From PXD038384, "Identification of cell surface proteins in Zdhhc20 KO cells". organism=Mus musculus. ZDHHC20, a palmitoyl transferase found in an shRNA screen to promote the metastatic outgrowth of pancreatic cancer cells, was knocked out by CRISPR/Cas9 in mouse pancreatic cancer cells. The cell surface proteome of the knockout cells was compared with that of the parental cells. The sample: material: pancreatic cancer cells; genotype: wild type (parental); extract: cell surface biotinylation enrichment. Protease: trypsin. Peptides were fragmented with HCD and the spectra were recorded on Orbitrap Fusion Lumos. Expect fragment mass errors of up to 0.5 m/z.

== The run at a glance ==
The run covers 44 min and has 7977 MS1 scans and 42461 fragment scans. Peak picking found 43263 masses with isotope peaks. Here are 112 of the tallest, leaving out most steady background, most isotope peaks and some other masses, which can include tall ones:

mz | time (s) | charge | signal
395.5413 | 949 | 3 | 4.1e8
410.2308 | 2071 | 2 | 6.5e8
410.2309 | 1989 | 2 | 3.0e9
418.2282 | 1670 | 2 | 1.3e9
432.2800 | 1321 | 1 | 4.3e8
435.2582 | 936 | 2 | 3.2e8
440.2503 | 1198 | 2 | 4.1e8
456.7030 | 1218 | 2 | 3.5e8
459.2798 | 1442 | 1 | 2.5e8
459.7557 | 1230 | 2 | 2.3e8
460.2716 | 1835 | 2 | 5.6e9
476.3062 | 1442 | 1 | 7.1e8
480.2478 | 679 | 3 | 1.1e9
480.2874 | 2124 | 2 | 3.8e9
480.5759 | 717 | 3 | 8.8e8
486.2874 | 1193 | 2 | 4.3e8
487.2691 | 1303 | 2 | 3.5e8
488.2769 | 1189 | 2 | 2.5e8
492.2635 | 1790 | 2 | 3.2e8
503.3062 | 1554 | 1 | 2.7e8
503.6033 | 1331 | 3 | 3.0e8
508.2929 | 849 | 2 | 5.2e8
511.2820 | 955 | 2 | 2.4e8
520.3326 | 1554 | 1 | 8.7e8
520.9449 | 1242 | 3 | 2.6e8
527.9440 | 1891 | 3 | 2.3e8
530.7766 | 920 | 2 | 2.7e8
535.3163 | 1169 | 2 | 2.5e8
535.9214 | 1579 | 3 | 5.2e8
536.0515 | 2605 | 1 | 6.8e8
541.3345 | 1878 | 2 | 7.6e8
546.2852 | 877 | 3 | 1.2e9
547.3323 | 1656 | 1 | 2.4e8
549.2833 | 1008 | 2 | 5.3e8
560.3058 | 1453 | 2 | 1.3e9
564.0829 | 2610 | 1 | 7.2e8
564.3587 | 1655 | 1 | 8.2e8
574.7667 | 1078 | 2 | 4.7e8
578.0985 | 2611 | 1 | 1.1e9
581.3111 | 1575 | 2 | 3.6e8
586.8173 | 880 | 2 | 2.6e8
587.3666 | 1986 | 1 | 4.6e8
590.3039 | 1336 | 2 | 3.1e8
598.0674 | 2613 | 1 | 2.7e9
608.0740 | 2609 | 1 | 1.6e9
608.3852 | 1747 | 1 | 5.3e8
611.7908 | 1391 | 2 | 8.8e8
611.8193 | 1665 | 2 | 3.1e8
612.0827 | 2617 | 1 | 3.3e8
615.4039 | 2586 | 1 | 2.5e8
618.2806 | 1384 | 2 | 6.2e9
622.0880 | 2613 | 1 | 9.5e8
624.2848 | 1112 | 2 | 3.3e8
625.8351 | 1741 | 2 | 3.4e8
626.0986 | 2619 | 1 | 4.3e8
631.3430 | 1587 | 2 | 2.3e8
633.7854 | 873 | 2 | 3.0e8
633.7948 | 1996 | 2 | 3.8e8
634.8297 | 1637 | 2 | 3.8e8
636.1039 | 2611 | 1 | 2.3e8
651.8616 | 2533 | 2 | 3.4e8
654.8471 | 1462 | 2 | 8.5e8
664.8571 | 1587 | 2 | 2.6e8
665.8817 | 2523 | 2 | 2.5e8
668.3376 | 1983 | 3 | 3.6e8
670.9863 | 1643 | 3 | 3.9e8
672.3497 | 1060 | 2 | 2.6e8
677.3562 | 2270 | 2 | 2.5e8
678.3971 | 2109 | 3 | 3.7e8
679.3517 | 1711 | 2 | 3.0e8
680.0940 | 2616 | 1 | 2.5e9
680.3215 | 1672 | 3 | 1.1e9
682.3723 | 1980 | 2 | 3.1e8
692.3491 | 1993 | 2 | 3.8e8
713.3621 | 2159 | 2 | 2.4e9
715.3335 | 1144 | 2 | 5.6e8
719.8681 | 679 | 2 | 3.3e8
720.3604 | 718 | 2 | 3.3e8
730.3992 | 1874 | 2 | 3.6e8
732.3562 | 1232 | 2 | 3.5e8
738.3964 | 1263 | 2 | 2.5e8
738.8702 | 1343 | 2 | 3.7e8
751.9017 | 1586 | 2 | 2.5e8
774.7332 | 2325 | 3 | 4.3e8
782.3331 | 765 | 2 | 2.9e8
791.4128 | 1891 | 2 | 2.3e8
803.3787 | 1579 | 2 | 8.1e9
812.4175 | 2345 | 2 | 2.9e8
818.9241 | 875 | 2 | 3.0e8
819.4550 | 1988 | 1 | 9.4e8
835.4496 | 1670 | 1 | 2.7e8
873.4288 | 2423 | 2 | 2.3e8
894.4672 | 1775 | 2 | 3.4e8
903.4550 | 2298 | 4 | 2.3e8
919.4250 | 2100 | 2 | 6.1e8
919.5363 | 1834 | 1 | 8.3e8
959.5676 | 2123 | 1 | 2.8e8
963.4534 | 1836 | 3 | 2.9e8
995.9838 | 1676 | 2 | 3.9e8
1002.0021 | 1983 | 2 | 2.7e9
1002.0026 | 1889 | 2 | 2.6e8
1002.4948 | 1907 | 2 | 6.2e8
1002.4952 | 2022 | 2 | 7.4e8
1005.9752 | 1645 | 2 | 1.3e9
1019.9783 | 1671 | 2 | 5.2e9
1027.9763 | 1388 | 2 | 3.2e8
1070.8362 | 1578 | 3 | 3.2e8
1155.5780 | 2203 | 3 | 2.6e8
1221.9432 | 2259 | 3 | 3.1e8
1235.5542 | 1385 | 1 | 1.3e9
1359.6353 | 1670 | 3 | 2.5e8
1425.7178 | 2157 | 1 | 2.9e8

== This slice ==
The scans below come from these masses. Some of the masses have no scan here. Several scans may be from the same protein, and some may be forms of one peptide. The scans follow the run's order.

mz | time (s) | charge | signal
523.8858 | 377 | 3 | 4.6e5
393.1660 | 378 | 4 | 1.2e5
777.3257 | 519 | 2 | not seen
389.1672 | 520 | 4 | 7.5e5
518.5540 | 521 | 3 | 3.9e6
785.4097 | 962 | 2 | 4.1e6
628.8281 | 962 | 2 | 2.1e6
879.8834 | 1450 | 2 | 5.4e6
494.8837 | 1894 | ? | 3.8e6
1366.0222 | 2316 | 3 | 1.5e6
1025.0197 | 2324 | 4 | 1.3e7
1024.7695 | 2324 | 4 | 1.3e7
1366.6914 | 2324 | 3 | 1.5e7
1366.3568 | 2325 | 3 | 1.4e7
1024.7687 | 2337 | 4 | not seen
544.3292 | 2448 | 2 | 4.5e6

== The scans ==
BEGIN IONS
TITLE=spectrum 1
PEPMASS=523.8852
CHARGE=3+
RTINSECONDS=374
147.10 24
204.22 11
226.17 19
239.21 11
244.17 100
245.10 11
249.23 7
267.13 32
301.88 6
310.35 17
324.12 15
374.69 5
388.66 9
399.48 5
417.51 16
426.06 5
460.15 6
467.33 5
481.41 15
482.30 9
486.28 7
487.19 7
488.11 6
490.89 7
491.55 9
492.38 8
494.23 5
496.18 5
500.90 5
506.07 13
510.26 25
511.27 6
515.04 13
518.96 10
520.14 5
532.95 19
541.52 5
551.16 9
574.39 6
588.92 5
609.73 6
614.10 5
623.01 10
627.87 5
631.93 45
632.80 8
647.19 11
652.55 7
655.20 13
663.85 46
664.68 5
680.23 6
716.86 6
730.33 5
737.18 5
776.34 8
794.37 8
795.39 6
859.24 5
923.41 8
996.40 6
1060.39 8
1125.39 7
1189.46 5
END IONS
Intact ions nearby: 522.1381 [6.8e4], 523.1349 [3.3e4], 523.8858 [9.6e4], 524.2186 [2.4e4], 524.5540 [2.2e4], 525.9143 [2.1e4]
Matched peaks: y1 +K (147.10), y2 +P (244.17), y6 (737.18), y7 +G (794.37), y8 +E (923.41), y9 +H (1060.39), y12++ +SVG (652.55), y13++ +E (716.86), b2 +HE (267.13), b5 +SVG (510.26), b6 +H (647.19), b6++ (324.12), b7 +E (776.34), b8++ +G (417.51), b9++ +Q (481.41), b10++ +C (532.95), b12++ +M[+15.9949]D (663.85), y2-H2O (226.17), a2 (239.21), b7++ or y7-H2O++ (388.66), b12-NH3++ or b12-H2O++ (655.20), b5 13C (511.27)
Top candidate: HESVGHEGQCM[+15.9949]DPK, 99%
Source protein: Paired immunoglobulin-like type 2 receptor alpha (Pilra, Q2YFS3)

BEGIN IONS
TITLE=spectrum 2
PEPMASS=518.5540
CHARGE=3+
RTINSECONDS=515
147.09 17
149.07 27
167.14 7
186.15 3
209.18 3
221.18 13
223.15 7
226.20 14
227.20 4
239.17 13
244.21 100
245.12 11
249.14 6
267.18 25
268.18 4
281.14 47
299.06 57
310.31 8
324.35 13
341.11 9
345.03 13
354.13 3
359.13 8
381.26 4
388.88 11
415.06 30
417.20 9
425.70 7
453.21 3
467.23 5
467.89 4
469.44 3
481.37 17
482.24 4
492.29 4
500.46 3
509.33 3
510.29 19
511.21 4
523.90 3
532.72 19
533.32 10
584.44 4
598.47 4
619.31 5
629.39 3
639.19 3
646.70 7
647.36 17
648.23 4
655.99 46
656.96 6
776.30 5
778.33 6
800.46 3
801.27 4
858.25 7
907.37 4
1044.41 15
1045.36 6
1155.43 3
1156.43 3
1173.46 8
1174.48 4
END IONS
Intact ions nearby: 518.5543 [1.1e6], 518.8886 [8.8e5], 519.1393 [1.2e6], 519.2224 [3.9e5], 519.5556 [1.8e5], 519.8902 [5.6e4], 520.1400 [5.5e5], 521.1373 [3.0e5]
Against scan 1, the neutral mass is about 15.99 Da lighter. The peaks in common include that scan's b6, b6++, b7, b8++, b9++, b10++, y1 and y2. Shifted by that mass, divided by the ion's charge: that scan's b12++ to 655.99, y7 to 778.33, y8 to 907.37, y9 to 1044.41.
Matched peaks: y1 +K (147.09), y2 +P (244.21), y3 +D (359.13), y7 (778.33), y8 +E (907.37), y9 +H (1044.41), b2 +HE (267.18), b3 +S (354.13), b4 +V (453.21), b5 +G (510.29), b6 +H (647.36), b6++ (324.35), b7 +E (776.30), b7++ (388.88), b8++ +G (417.20), b9++ +Q (481.37), b10++ +C (532.72), b11++ +M (598.47), b12++ +D (655.99), y2-H2O (226.20), b2-H2O (249.14), b5-H2O (492.29), b6-H2O (629.39), a2 (239.17), a6 (619.31), b5 13C (511.21), b6 13C (648.23), y9 13C (1045.36)
Top candidate: HESVGHEGQCMDPK, 99%
Source protein: Paired immunoglobulin-like type 2 receptor alpha (Pilra, Q2YFS3)

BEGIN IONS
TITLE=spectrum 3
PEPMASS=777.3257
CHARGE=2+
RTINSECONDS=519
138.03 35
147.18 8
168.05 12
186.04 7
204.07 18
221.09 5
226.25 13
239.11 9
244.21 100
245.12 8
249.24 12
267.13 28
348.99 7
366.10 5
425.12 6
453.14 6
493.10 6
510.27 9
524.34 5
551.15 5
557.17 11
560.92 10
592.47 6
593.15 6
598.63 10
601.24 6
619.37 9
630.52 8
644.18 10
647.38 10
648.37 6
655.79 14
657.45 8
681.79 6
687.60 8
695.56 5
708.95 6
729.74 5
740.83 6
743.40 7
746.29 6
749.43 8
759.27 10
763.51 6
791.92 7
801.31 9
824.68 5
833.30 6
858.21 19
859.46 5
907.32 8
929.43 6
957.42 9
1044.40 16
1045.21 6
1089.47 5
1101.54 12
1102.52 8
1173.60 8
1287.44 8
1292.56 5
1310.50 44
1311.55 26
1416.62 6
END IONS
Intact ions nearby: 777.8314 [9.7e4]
The same neutral mass as scan 2, at another charge and at about the same time. Recurring here: scan 2's b4, b5, b6, b12++, y1, y2, y8 and y9.
Matched peaks: y1 +K (147.18), y2 +P (244.21), y5 +CMD (593.15), y8 +EGQ (907.32), y9 +H (1044.40), y10 +G (1101.54), y12 +SV (1287.44), y12++ (644.18), y13 +E (1416.62), y13++ (708.95), b2 +HE (267.13), b4 +SV (453.14), b5 +G (510.27), b6 +H (647.38), b8 +EG (833.30), b12 (1310.50), b12++ (655.79), y2-H2O (226.25), b2-H2O (249.24), b12-H2O (1292.56), a2 (239.11), a6 (619.37), b6 13C (648.37), y9 13C (1045.21), y10 13C (1102.52), b12 13C (1311.55)
Top candidate: HESVGHEGQCMDPK, 99%
Source protein: Paired immunoglobulin-like type 2 receptor alpha (Pilra, Q2YFS3)

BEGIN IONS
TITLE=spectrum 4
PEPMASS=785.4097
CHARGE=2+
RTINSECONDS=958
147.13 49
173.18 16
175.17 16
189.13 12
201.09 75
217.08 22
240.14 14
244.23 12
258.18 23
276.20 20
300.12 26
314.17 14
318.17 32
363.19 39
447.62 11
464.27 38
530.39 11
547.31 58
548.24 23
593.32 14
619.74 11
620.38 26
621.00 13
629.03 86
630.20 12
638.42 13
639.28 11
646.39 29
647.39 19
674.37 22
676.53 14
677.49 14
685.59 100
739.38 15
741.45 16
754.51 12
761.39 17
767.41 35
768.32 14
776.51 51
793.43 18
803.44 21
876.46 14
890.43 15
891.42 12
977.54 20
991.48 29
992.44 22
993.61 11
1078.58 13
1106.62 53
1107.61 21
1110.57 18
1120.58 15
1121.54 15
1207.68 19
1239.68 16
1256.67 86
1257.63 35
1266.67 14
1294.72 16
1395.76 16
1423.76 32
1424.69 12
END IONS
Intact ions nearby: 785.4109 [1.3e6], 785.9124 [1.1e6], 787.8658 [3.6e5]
Matched peaks: y1 +K (147.13), y2 +E (276.20), y3 +S (363.19), y4 +T (464.27), y5 +E (593.32), y7 +PL (803.44), y11 (1256.67), y11++ (629.03), y12++ +I (685.59), b2 +AE (201.09), b3 +I (314.17), b6 +PAR (638.42), b7 +E (767.41), b9 +PL (977.54), b10 +E (1106.62), b11 +T (1207.68), b12 +S (1294.72), b13 +E (1423.76), y2-H2O (258.18), y11-NH3 (1239.68), b6-H2O (620.38), a2 (173.18), a10 (1078.58), a12 (1266.67), a13 (1395.76), precursor-H2O++ (776.51), b7 13C (768.32), b10 13C (1107.61), y11 13C (1257.63), b13 13C (1424.69)
Top candidate: AEIPAREPLETSEK, 99%
Source protein: Paired immunoglobulin-like type 2 receptor alpha (Pilra, Q2YFS3)

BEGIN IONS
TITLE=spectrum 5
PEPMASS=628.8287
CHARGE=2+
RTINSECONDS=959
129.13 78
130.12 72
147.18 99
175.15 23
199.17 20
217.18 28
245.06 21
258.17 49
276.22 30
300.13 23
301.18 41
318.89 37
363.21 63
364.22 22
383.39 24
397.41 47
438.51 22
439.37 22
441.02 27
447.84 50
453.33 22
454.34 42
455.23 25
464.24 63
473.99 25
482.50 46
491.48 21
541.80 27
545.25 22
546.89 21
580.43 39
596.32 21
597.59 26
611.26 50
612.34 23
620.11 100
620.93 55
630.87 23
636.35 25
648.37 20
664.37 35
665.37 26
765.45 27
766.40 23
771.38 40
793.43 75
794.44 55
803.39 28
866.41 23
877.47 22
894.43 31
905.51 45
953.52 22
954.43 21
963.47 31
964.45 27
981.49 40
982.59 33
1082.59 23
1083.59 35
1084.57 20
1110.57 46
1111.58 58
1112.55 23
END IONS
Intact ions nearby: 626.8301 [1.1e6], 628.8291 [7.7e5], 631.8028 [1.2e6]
Relative to scan 4, this peptide measures about 313.16 Da lighter. The two peak together, so the shorter may have broken off the longer in the ion source. Shared peaks include that scan's y1, y2, y3, y4 and y7. Moved by the same mass: that scan's b7 to 454.34 (b4 here), b9 to 664.37 (b6 here), b10 to 793.43 (b7 here), b11 to 894.43 (b8 here), b12 to 981.49 (b9 here).
Matched peaks: y1 +K (147.18), y2 +E (276.22), y3 +S (363.21), y4 +T (464.24), y7 +PLE (803.39), y9++ +RE (545.25), y10++ +A (580.43), b4 (454.34), b6 +PL (664.37), b7 +E (793.43), b7++ (397.41), b8 +T (894.43), b8++ (447.84), b9 +S (981.49), b9++ (491.48), b10 +E (1110.57), y1-H2O (129.13), b8-NH3 (877.47), b9-H2O (963.47), a6 (636.35), a7 (765.45), a9 (953.52), a10 (1082.59), precursor-H2O++ (620.11), y3 13C (364.22)
Top candidate: PAREPLETSEK, 99%
Source protein: Paired immunoglobulin-like type 2 receptor alpha (Pilra, Q2YFS3)

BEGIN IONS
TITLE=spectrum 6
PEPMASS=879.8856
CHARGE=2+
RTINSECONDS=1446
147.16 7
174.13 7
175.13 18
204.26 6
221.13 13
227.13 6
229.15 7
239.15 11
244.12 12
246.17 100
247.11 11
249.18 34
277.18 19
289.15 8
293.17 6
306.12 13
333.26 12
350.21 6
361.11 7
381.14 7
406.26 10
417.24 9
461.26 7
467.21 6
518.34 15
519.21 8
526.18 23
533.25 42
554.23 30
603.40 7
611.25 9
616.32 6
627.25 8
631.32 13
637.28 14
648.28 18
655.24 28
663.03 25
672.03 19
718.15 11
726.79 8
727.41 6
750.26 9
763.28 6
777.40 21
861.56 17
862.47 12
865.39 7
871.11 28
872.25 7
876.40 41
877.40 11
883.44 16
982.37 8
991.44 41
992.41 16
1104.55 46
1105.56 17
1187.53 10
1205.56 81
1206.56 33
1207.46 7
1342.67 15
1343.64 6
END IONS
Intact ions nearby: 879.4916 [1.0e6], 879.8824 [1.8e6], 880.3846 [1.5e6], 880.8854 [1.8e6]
Matched peaks: y1 +R (175.13), y2 +A (246.17), y3 +D (361.11), y5 +TA (533.25), y6 +D (648.28), y7 +E (777.40), y8 +V (876.40), y9 +D (991.44), y10 +L (1104.55), y11 +T (1205.56), y11++ (603.40), y12 +H (1342.67), y12++ (672.03), b1 +[+42.0106]-M (174.13), b2 +D (289.15), b3 +Q (417.24), b4 +H (554.23), b5 +T (655.24), b7 +LD (883.44), b8 +V (982.37), y2-NH3 (229.15), y6-NH3 (631.32), y11-H2O (1187.53), y12-H2O++ (663.03), b5-H2O (637.28), b6-H2O (750.26), b7-H2O (865.39), a4 (526.18), a5 (627.25), precursor-H2O++ (871.11), y8 13C (877.40), y9 13C (992.41), y10 13C (1105.56), y11 13C (1206.56), y12 13C (1343.64)
Top candidate: [+42.0106]-MDQHTLDVEDTADAR, 99%
Source protein: Tumor necrosis factor ligand superfamily member 9 (Tnfsf9, P41274)

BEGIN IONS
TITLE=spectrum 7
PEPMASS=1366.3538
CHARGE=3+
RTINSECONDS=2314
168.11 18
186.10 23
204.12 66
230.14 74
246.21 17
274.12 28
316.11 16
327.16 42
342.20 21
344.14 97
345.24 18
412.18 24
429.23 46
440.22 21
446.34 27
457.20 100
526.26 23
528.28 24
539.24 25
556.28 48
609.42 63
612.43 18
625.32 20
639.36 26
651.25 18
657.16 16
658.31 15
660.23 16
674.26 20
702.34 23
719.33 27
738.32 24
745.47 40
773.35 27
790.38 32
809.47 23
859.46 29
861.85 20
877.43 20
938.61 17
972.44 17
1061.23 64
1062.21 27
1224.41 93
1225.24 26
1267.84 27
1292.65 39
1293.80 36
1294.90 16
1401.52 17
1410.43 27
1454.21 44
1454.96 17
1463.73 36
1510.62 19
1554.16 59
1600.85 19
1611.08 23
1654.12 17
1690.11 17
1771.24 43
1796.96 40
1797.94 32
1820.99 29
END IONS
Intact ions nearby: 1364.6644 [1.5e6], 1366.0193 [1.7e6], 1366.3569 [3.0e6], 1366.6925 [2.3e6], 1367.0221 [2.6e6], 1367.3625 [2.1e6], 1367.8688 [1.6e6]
Matched peaks: y2 +VK (246.21), y4 +SI (446.34), y5 +Y (609.42), y7 +TV (809.47), y8 +E (938.61), y11 +PQE (1292.65), y13 +GN (1463.73), y14 +H (1600.85), y16 +PV (1796.96), y23++ (1224.41), y28++ (1454.21), y29++ +L (1510.62), y30++ +S (1554.16), y31++ +I (1611.08), y33++ +AS (1690.11), y34++ +Y (1771.24), y35++ +V (1820.99), b2 +DN (230.14), b3 +N (344.14), b4 +I (457.20), b5 +V (556.28), b6 +Y (719.33), b7 +A (790.38), b8 +S (877.43), b12++ (639.36), y3-NH3 (342.20), b4-NH3 (440.22), b6-NH3 (702.34), b7-NH3 (773.35), b8-H2O (859.46), b9-H2O (972.44), a3 (316.11), a5 (528.28), y4-NH3 or a4 (429.23), b5-NH3 or b10++ (539.24), y11 13C (1293.80), y16 13C (1797.94)
Top candidate: DNNIVYASISLSSPTSPGTAPN[+0.9840]LPVHGNPQEETVYSIVK, 60% / other, 40%
Source protein: Paired immunoglobulin-like type 2 receptor alpha (Pilra, Q2YFS3), if the peptide is right

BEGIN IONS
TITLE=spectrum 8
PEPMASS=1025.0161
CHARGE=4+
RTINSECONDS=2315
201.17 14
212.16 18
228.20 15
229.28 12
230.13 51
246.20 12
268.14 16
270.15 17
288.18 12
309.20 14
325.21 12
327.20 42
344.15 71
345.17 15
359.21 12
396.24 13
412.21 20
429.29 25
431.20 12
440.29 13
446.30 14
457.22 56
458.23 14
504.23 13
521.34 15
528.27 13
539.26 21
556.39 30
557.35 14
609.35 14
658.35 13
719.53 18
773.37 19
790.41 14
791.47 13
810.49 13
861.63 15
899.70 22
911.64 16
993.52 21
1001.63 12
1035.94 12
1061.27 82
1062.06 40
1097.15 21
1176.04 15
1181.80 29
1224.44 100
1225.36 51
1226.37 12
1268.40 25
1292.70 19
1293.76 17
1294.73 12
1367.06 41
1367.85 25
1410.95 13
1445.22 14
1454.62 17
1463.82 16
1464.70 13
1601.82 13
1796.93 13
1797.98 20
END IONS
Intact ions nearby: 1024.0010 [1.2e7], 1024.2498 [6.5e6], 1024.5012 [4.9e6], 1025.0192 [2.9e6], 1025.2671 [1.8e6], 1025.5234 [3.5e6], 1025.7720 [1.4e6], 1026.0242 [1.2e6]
Matched peaks: y2 +VK (246.20), y3 +I (359.21), y4 +S (446.30), y5 +Y (609.35), y11 (1292.70), y14 +HGN[+0.9840] (1601.82), y16 +PV (1797.98), y16++ (899.70), y19++ +PNL (1061.27), y20++ +A (1097.15), y23++ +PGT (1224.44), y24++ +S (1268.40), y26++ +PT (1367.06), y27++ +S (1410.95), y28++ +S (1454.62), b2 +DN (230.13), b3 +N (344.15), b4 +I (457.22), b5 +V (556.39), b7 +YA (790.41), y2-H2O (228.20), y28-H2O++ (1445.22), b2-H2O (212.16), b3-NH3 (327.20), b4-NH3 (440.29), b7-NH3 (773.37), y4-NH3 or a4 (429.29), b5-NH3 or b10++ (539.26), b4 13C (458.23), b5 13C (557.35), y11 13C (1293.76)
Top candidate: DNNIVYASISLSSPTSPGTAPNLPVHGN[+0.9840]PQEETVYSIVK, 55% / DNNIVYASISLSSPTSPGTAPNLPVHGNPQ[+0.9840]EETVYSIVK, 25% / other, 20%
Source protein: Paired immunoglobulin-like type 2 receptor alpha (Pilra, Q2YFS3), if the peptide is right

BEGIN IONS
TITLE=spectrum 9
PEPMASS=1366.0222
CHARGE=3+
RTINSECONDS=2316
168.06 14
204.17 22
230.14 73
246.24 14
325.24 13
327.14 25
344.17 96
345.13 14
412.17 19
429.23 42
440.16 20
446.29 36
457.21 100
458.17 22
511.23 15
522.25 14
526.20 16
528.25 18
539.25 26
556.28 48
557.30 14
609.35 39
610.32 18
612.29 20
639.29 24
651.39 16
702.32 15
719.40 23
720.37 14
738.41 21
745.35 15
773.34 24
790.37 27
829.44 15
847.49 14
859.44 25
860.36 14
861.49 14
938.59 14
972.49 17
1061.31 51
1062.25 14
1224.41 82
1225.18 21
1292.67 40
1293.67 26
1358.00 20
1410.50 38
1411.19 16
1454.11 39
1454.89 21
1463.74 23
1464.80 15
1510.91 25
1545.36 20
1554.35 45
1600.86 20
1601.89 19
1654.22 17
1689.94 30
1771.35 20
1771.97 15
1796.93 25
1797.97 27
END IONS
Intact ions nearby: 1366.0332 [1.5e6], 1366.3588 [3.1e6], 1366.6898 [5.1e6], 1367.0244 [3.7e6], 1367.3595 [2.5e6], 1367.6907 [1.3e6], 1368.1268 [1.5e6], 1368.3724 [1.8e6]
Matched peaks: y2 +VK (246.24), y4 +SI (446.29), y5 +Y (609.35), y8 +ETV (938.59), y11 +PQE (1292.67), y13 +GN (1463.74), y14 +H (1600.86), y16 +PV (1796.93), y19++ +PNL (1061.31), y23++ (1224.41), y27++ (1410.50), y28++ +S (1454.11), y32++ (1654.22), y34++ +YA (1771.35), b2 +DN (230.14), b3 +N (344.17), b4 +I (457.21), b5 +V (556.28), b6 +Y (719.40), b7 +A (790.37), b12++ (639.29), b3-NH3 (327.14), b4-NH3 (440.16), b6-NH3 (702.32), b7-NH3 (773.34), b8-H2O (859.44), b9-H2O (972.49), a5 (528.25), y4-NH3 or a4 (429.23), b5-NH3 or b10++ (539.25), b4 13C (458.17), b5 13C (557.30), y5 13C (610.32), b6 13C (720.37), y11 13C (1293.67), y13 13C (1464.80), y14 13C (1601.89), y16 13C (1797.97)
Top candidate: DNNIVYASISLSSPTSPGTAPNLPVHGNPQEETVYSIVK, 90%
Source protein: Paired immunoglobulin-like type 2 receptor alpha (Pilra, Q2YFS3)

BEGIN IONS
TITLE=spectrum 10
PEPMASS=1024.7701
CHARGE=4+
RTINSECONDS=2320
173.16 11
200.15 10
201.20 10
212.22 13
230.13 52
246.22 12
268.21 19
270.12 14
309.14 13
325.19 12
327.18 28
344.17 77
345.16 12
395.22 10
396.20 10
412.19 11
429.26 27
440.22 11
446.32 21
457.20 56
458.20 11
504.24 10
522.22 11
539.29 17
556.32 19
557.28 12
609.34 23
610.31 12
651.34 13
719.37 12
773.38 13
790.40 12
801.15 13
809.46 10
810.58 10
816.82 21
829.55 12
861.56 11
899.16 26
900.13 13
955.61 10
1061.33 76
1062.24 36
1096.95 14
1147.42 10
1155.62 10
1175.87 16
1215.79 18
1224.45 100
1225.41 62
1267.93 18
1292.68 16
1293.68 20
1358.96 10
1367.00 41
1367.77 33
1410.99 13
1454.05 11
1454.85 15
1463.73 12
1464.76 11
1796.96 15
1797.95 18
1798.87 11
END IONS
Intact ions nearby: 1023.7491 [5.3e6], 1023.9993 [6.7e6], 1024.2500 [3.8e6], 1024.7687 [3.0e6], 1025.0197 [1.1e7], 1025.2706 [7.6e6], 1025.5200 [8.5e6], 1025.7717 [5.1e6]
Same neutral mass as scan 9, in a different charge state and at about the same time. The peaks in common include that scan's y4, y5, y11, y13, y16, y19++, y23++ and y28++.
Matched peaks: y2 +VK (246.22), y4 +SI (446.32), y5 +Y (609.34), y7 +TV (809.46), y11 (1292.68), y13 +GN (1463.73), y14++ +H (801.15), y16 +PV (1796.96), y16++ (899.16), y17++ +L (955.61), y19++ +PN (1061.33), y21++ +TA (1147.42), y22++ +G (1175.87), y23++ +P (1224.45), y24++ +S (1267.93), y26++ +PT (1367.00), y28++ +SS (1454.05), b2 +DN (230.13), b3 +N (344.17), b4 +I (457.20), b5 +V (556.32), b6 +Y (719.37), b7 +A (790.40), b3-NH3 (327.18), b4-NH3 (440.22), b7-NH3 (773.38), y4-NH3 or a4 (429.26), b5-NH3 or b10++ (539.29), b4 13C (458.20), y5 13C (610.31), y13 13C (1464.76), y16 13C (1797.95)
Top candidate: DNNIVYASISLSSPTSPGTAPNLPVHGNPQEETVYSIVK, 99%
Source protein: Paired immunoglobulin-like type 2 receptor alpha (Pilra, Q2YFS3)

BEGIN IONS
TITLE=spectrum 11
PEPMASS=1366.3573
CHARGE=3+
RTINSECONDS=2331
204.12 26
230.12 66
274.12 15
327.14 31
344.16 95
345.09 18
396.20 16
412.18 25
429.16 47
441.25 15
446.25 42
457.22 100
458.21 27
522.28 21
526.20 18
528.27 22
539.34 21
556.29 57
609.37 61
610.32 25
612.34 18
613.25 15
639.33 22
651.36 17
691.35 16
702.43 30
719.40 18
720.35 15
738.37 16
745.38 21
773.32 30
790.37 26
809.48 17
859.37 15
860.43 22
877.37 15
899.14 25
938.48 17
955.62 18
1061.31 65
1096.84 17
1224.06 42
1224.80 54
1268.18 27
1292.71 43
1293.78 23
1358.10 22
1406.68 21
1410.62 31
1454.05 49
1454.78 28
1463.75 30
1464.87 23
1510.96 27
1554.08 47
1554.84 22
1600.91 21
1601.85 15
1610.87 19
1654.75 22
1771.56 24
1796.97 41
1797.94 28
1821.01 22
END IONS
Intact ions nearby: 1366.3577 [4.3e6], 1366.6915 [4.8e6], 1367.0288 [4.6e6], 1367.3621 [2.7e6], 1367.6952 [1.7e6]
Compared with scan 10, the neutral mass is about 1.00 Da heavier. Recurring here: that scan's y13, y16, y16++, y17++, y19++, y23++, y24++ and y28++.
Matched peaks: y4 (446.25), y5 +Y (609.37), y7 +TV (809.48), y8 +E (938.48), y11 +PQE (1292.71), y12 +N (1406.68), y13 +G (1463.75), y14 +H (1600.91), y16 +PV (1796.97), y16++ (899.14), y17++ +L (955.62), y19++ +PN[+0.9840] (1061.31), y23++ (1224.80), y24++ +S (1268.18), y27++ +SPT (1410.62), y28++ +S (1454.05), y29++ +L (1510.96), y30++ +S (1554.08), y31++ +I (1610.87), y32++ +S (1654.75), y34++ +YA (1771.56), y35++ +V (1821.01), b2 +DN (230.12), b3 +N (344.16), b4 +I (457.22), b5 +V (556.29), b6 +Y (719.40), b7 +A (790.37), b8 +S (877.37), b12++ (639.33), b3-NH3 (327.14), b7-NH3 (773.32), b8-H2O (859.37), b8-NH3 (860.43), a5 (528.27), b5-NH3 or b10++ (539.34), a6 or y6-NH3 (691.35), b4 13C (458.21), y5 13C (610.32), y11 13C (1293.78), y13 13C (1464.87), y14 13C (1601.85), y16 13C (1797.94)
Top candidate: DNNIVYASISLSSPTSPGTAPN[+0.9840]LPVHGNPQEETVYSIVK, 75% / other, 25%
Source protein: Paired immunoglobulin-like type 2 receptor alpha (Pilra, Q2YFS3), if the peptide is right

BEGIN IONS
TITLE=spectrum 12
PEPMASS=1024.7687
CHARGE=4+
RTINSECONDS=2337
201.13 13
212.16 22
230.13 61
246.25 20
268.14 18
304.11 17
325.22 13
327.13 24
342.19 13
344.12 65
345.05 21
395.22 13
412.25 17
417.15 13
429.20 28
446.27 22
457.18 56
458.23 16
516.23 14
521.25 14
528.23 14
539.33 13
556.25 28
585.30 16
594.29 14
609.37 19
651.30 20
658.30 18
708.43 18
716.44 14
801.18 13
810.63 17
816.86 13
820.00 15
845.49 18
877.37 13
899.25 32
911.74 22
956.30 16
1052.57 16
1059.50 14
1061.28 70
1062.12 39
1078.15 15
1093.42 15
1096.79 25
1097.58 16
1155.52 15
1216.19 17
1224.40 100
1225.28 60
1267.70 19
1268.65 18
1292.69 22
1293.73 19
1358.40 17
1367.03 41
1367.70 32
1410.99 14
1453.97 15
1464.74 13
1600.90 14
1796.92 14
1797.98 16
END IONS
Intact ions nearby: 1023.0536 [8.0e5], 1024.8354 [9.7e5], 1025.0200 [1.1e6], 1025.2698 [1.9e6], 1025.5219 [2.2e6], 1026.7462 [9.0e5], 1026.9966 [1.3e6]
The same neutral mass as scan 9, in a different charge state and at about the same time. Recurring here: scan 9's y4, y5, y11, y14, y16, y19++, y23++ and y28++.
Matched peaks: y2 +VK (246.25), y4 +SI (446.27), y5 +Y (609.37), y6 +V (708.43), y11 (1292.69), y14 +HGN (1600.90), y14++ (801.18), y16 +PV (1796.92), y16++ (899.25), y19++ +PNL (1061.28), y20++ +A (1096.79), y23++ +PGT (1224.40), y24++ +S (1267.70), y24+++ (845.49), y26++ +PT (1367.03), y26+++ (911.74), y28++ +SS (1453.97), b2 +DN (230.13), b3 +N (344.12), b4 +I (457.18), b5 +V (556.25), b8 +YAS (877.37), y3-NH3 (342.19), b2-H2O (212.16), b3-NH3 (327.13), b10-H2O (1059.50), a5 (528.23), a4 or y4-NH3 (429.20), b5-NH3 or b10++ (539.33), b4 13C (458.23), y11 13C (1293.73), y16 13C (1797.98)
Top candidate: DNNIVYASISLSSPTSPGTAPNLPVHGNPQEETVYSIVK, 90%
Source protein: Paired immunoglobulin-like type 2 receptor alpha (Pilra, Q2YFS3)

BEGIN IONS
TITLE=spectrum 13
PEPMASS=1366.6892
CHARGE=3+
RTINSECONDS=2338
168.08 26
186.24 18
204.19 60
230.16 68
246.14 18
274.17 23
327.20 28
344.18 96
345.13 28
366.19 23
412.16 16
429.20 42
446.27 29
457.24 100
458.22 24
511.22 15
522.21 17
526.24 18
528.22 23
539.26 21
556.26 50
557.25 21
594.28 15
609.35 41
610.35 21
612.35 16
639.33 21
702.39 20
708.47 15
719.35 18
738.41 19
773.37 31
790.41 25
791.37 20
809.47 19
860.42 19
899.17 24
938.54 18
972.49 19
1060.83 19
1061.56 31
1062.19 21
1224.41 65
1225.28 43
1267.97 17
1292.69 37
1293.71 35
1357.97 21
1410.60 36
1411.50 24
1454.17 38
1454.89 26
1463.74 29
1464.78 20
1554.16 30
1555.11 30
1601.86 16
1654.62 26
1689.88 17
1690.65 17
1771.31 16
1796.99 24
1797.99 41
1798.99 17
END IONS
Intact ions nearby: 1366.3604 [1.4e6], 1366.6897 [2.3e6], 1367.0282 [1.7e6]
Matched peaks: y2 +VK (246.14), y4 +SI (446.27), y5 +Y (609.35), y6 +V (708.47), y7 +T (809.47), y8 +E (938.54), y11 +PQE (1292.69), y13 +GN[+0.9840] (1464.78), y14 +H (1601.86), y16 +PV (1797.99), y19++ +PNL (1061.56), y23++ (1224.41), y24++ +S (1267.97), y27++ +SPT (1410.60), y28++ +S (1454.17), y30++ +SL (1554.16), y32++ +SI (1654.62), y33++ +A (1689.88), y34++ +Y (1771.31), b2 +DN (230.16), b3 +N (344.18), b4 +I (457.24), b5 +V (556.26), b6 +Y (719.35), b7 +A (790.41), b12++ (639.33), b3-NH3 (327.20), b7-NH3 (773.37), b8-NH3 (860.42), b9-H2O (972.49), a4 or y4-NH3 (429.20), b5-NH3 or b10++ (539.26), b4 13C (458.22), b5 13C (557.25), y5 13C (610.35), y11 13C (1293.71), y16 13C (1798.99)
Top candidate: DNNIVYASISLSSPTSPGTAPNLPVHGN[+0.9840]PQEETVYSIVK picked at isotope +1, 75% / DNNIVYASISLSSPTSPGTAPN[+0.9840]LPVHGNPQEETVYSIVK picked at isotope +1, 10% / DNNIVYASISLSSPTSPGTAPNLPVHGNPQ[+0.9840]EETVYSIVK picked at isotope +1, 5%
Source protein: Paired immunoglobulin-like type 2 receptor alpha (Pilra, Q2YFS3)

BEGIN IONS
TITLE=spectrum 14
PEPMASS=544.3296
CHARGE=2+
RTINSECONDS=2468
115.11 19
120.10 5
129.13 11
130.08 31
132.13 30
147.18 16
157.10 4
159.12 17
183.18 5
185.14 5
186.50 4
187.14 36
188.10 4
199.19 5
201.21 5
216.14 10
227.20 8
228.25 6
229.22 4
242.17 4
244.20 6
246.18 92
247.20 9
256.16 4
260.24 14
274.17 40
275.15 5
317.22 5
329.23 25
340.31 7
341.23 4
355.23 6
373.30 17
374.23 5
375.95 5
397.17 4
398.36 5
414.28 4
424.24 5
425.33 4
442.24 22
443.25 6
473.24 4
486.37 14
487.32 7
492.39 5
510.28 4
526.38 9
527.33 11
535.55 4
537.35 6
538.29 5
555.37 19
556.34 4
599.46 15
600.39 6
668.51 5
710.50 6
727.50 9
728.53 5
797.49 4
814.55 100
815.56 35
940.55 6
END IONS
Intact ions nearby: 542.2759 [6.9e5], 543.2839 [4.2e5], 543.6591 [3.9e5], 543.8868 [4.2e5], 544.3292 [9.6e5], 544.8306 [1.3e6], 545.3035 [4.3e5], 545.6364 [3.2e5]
Matched peaks: y1 +K (147.18), y2 +L (260.24), y3 +L (373.30), y4 +L (486.37), y5 +L (599.46), y6 +Q (727.50), y7 +S (814.55), b2 +SW (274.17), y1-H2O (129.13), y1-NH3 (130.08), y2-H2O (242.17), y6-NH3 (710.50), y7-NH3 (797.49), b2-H2O (256.16), a2 (246.18), W immonium (159.12), y3 13C (374.23), y5 13C (600.39), y6 13C (728.53), y7 13C (815.56)
Top candidate: SWSQLLLLK, 99%
Source protein: Tumor necrosis factor ligand superfamily member 9 (Tnfsf9, P41274)

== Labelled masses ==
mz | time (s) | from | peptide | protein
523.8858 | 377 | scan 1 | HESVGHEGQCM[+15.9949]DPK | Pilra
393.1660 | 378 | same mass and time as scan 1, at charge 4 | HESVGHEGQCM[+15.9949]DPK | Pilra
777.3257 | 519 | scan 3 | HESVGHEGQCMDPK | Pilra
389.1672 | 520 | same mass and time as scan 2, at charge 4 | HESVGHEGQCMDPK | Pilra
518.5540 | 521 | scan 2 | HESVGHEGQCMDPK | Pilra
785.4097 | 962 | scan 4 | AEIPAREPLETSEK | Pilra
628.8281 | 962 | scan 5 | PAREPLETSEK | Pilra
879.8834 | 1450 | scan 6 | [+42.0106]-MDQHTLDVEDTADAR | Tnfsf9
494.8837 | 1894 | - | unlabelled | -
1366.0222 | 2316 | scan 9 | DNNIVYASISLSSPTSPGTAPNLPVHGNPQEETVYSIVK | Pilra
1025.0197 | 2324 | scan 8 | DNNIVYASISLSSPTSPGTAPNLPVHGN[+0.9840]PQEETVYSIVK (uncertain) | Pilra, if the peptide is right
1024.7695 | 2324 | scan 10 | DNNIVYASISLSSPTSPGTAPNLPVHGNPQEETVYSIVK | Pilra
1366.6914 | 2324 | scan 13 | DNNIVYASISLSSPTSPGTAPNLPVHGN[+0.9840]PQEETVYSIVK picked at isotope +1 (uncertain) | Pilra
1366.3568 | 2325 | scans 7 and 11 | DNNIVYASISLSSPTSPGTAPN[+0.9840]LPVHGNPQEETVYSIVK (uncertain) | Pilra, if the peptide is right
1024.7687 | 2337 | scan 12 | DNNIVYASISLSSPTSPGTAPNLPVHGNPQEETVYSIVK | Pilra
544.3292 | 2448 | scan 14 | SWSQLLLLK | Tnfsf9

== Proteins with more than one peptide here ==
- Scans 1, 2, 3, 4, 5, 9, 10, 12 and 13: 4 peptides of Paired immunoglobulin-like type 2 receptor alpha (Pilra, Q2YFS3). These scans cover residues 230-257 and 262-300 of its 302 residues. Scans 7, 8 and 11 may belong here too.
- Scans 6 and 14: 2 peptides of Tumor necrosis factor ligand superfamily member 9 (Tnfsf9, P41274). These scans cover residues 1-15 and 256-264 of its 309 residues.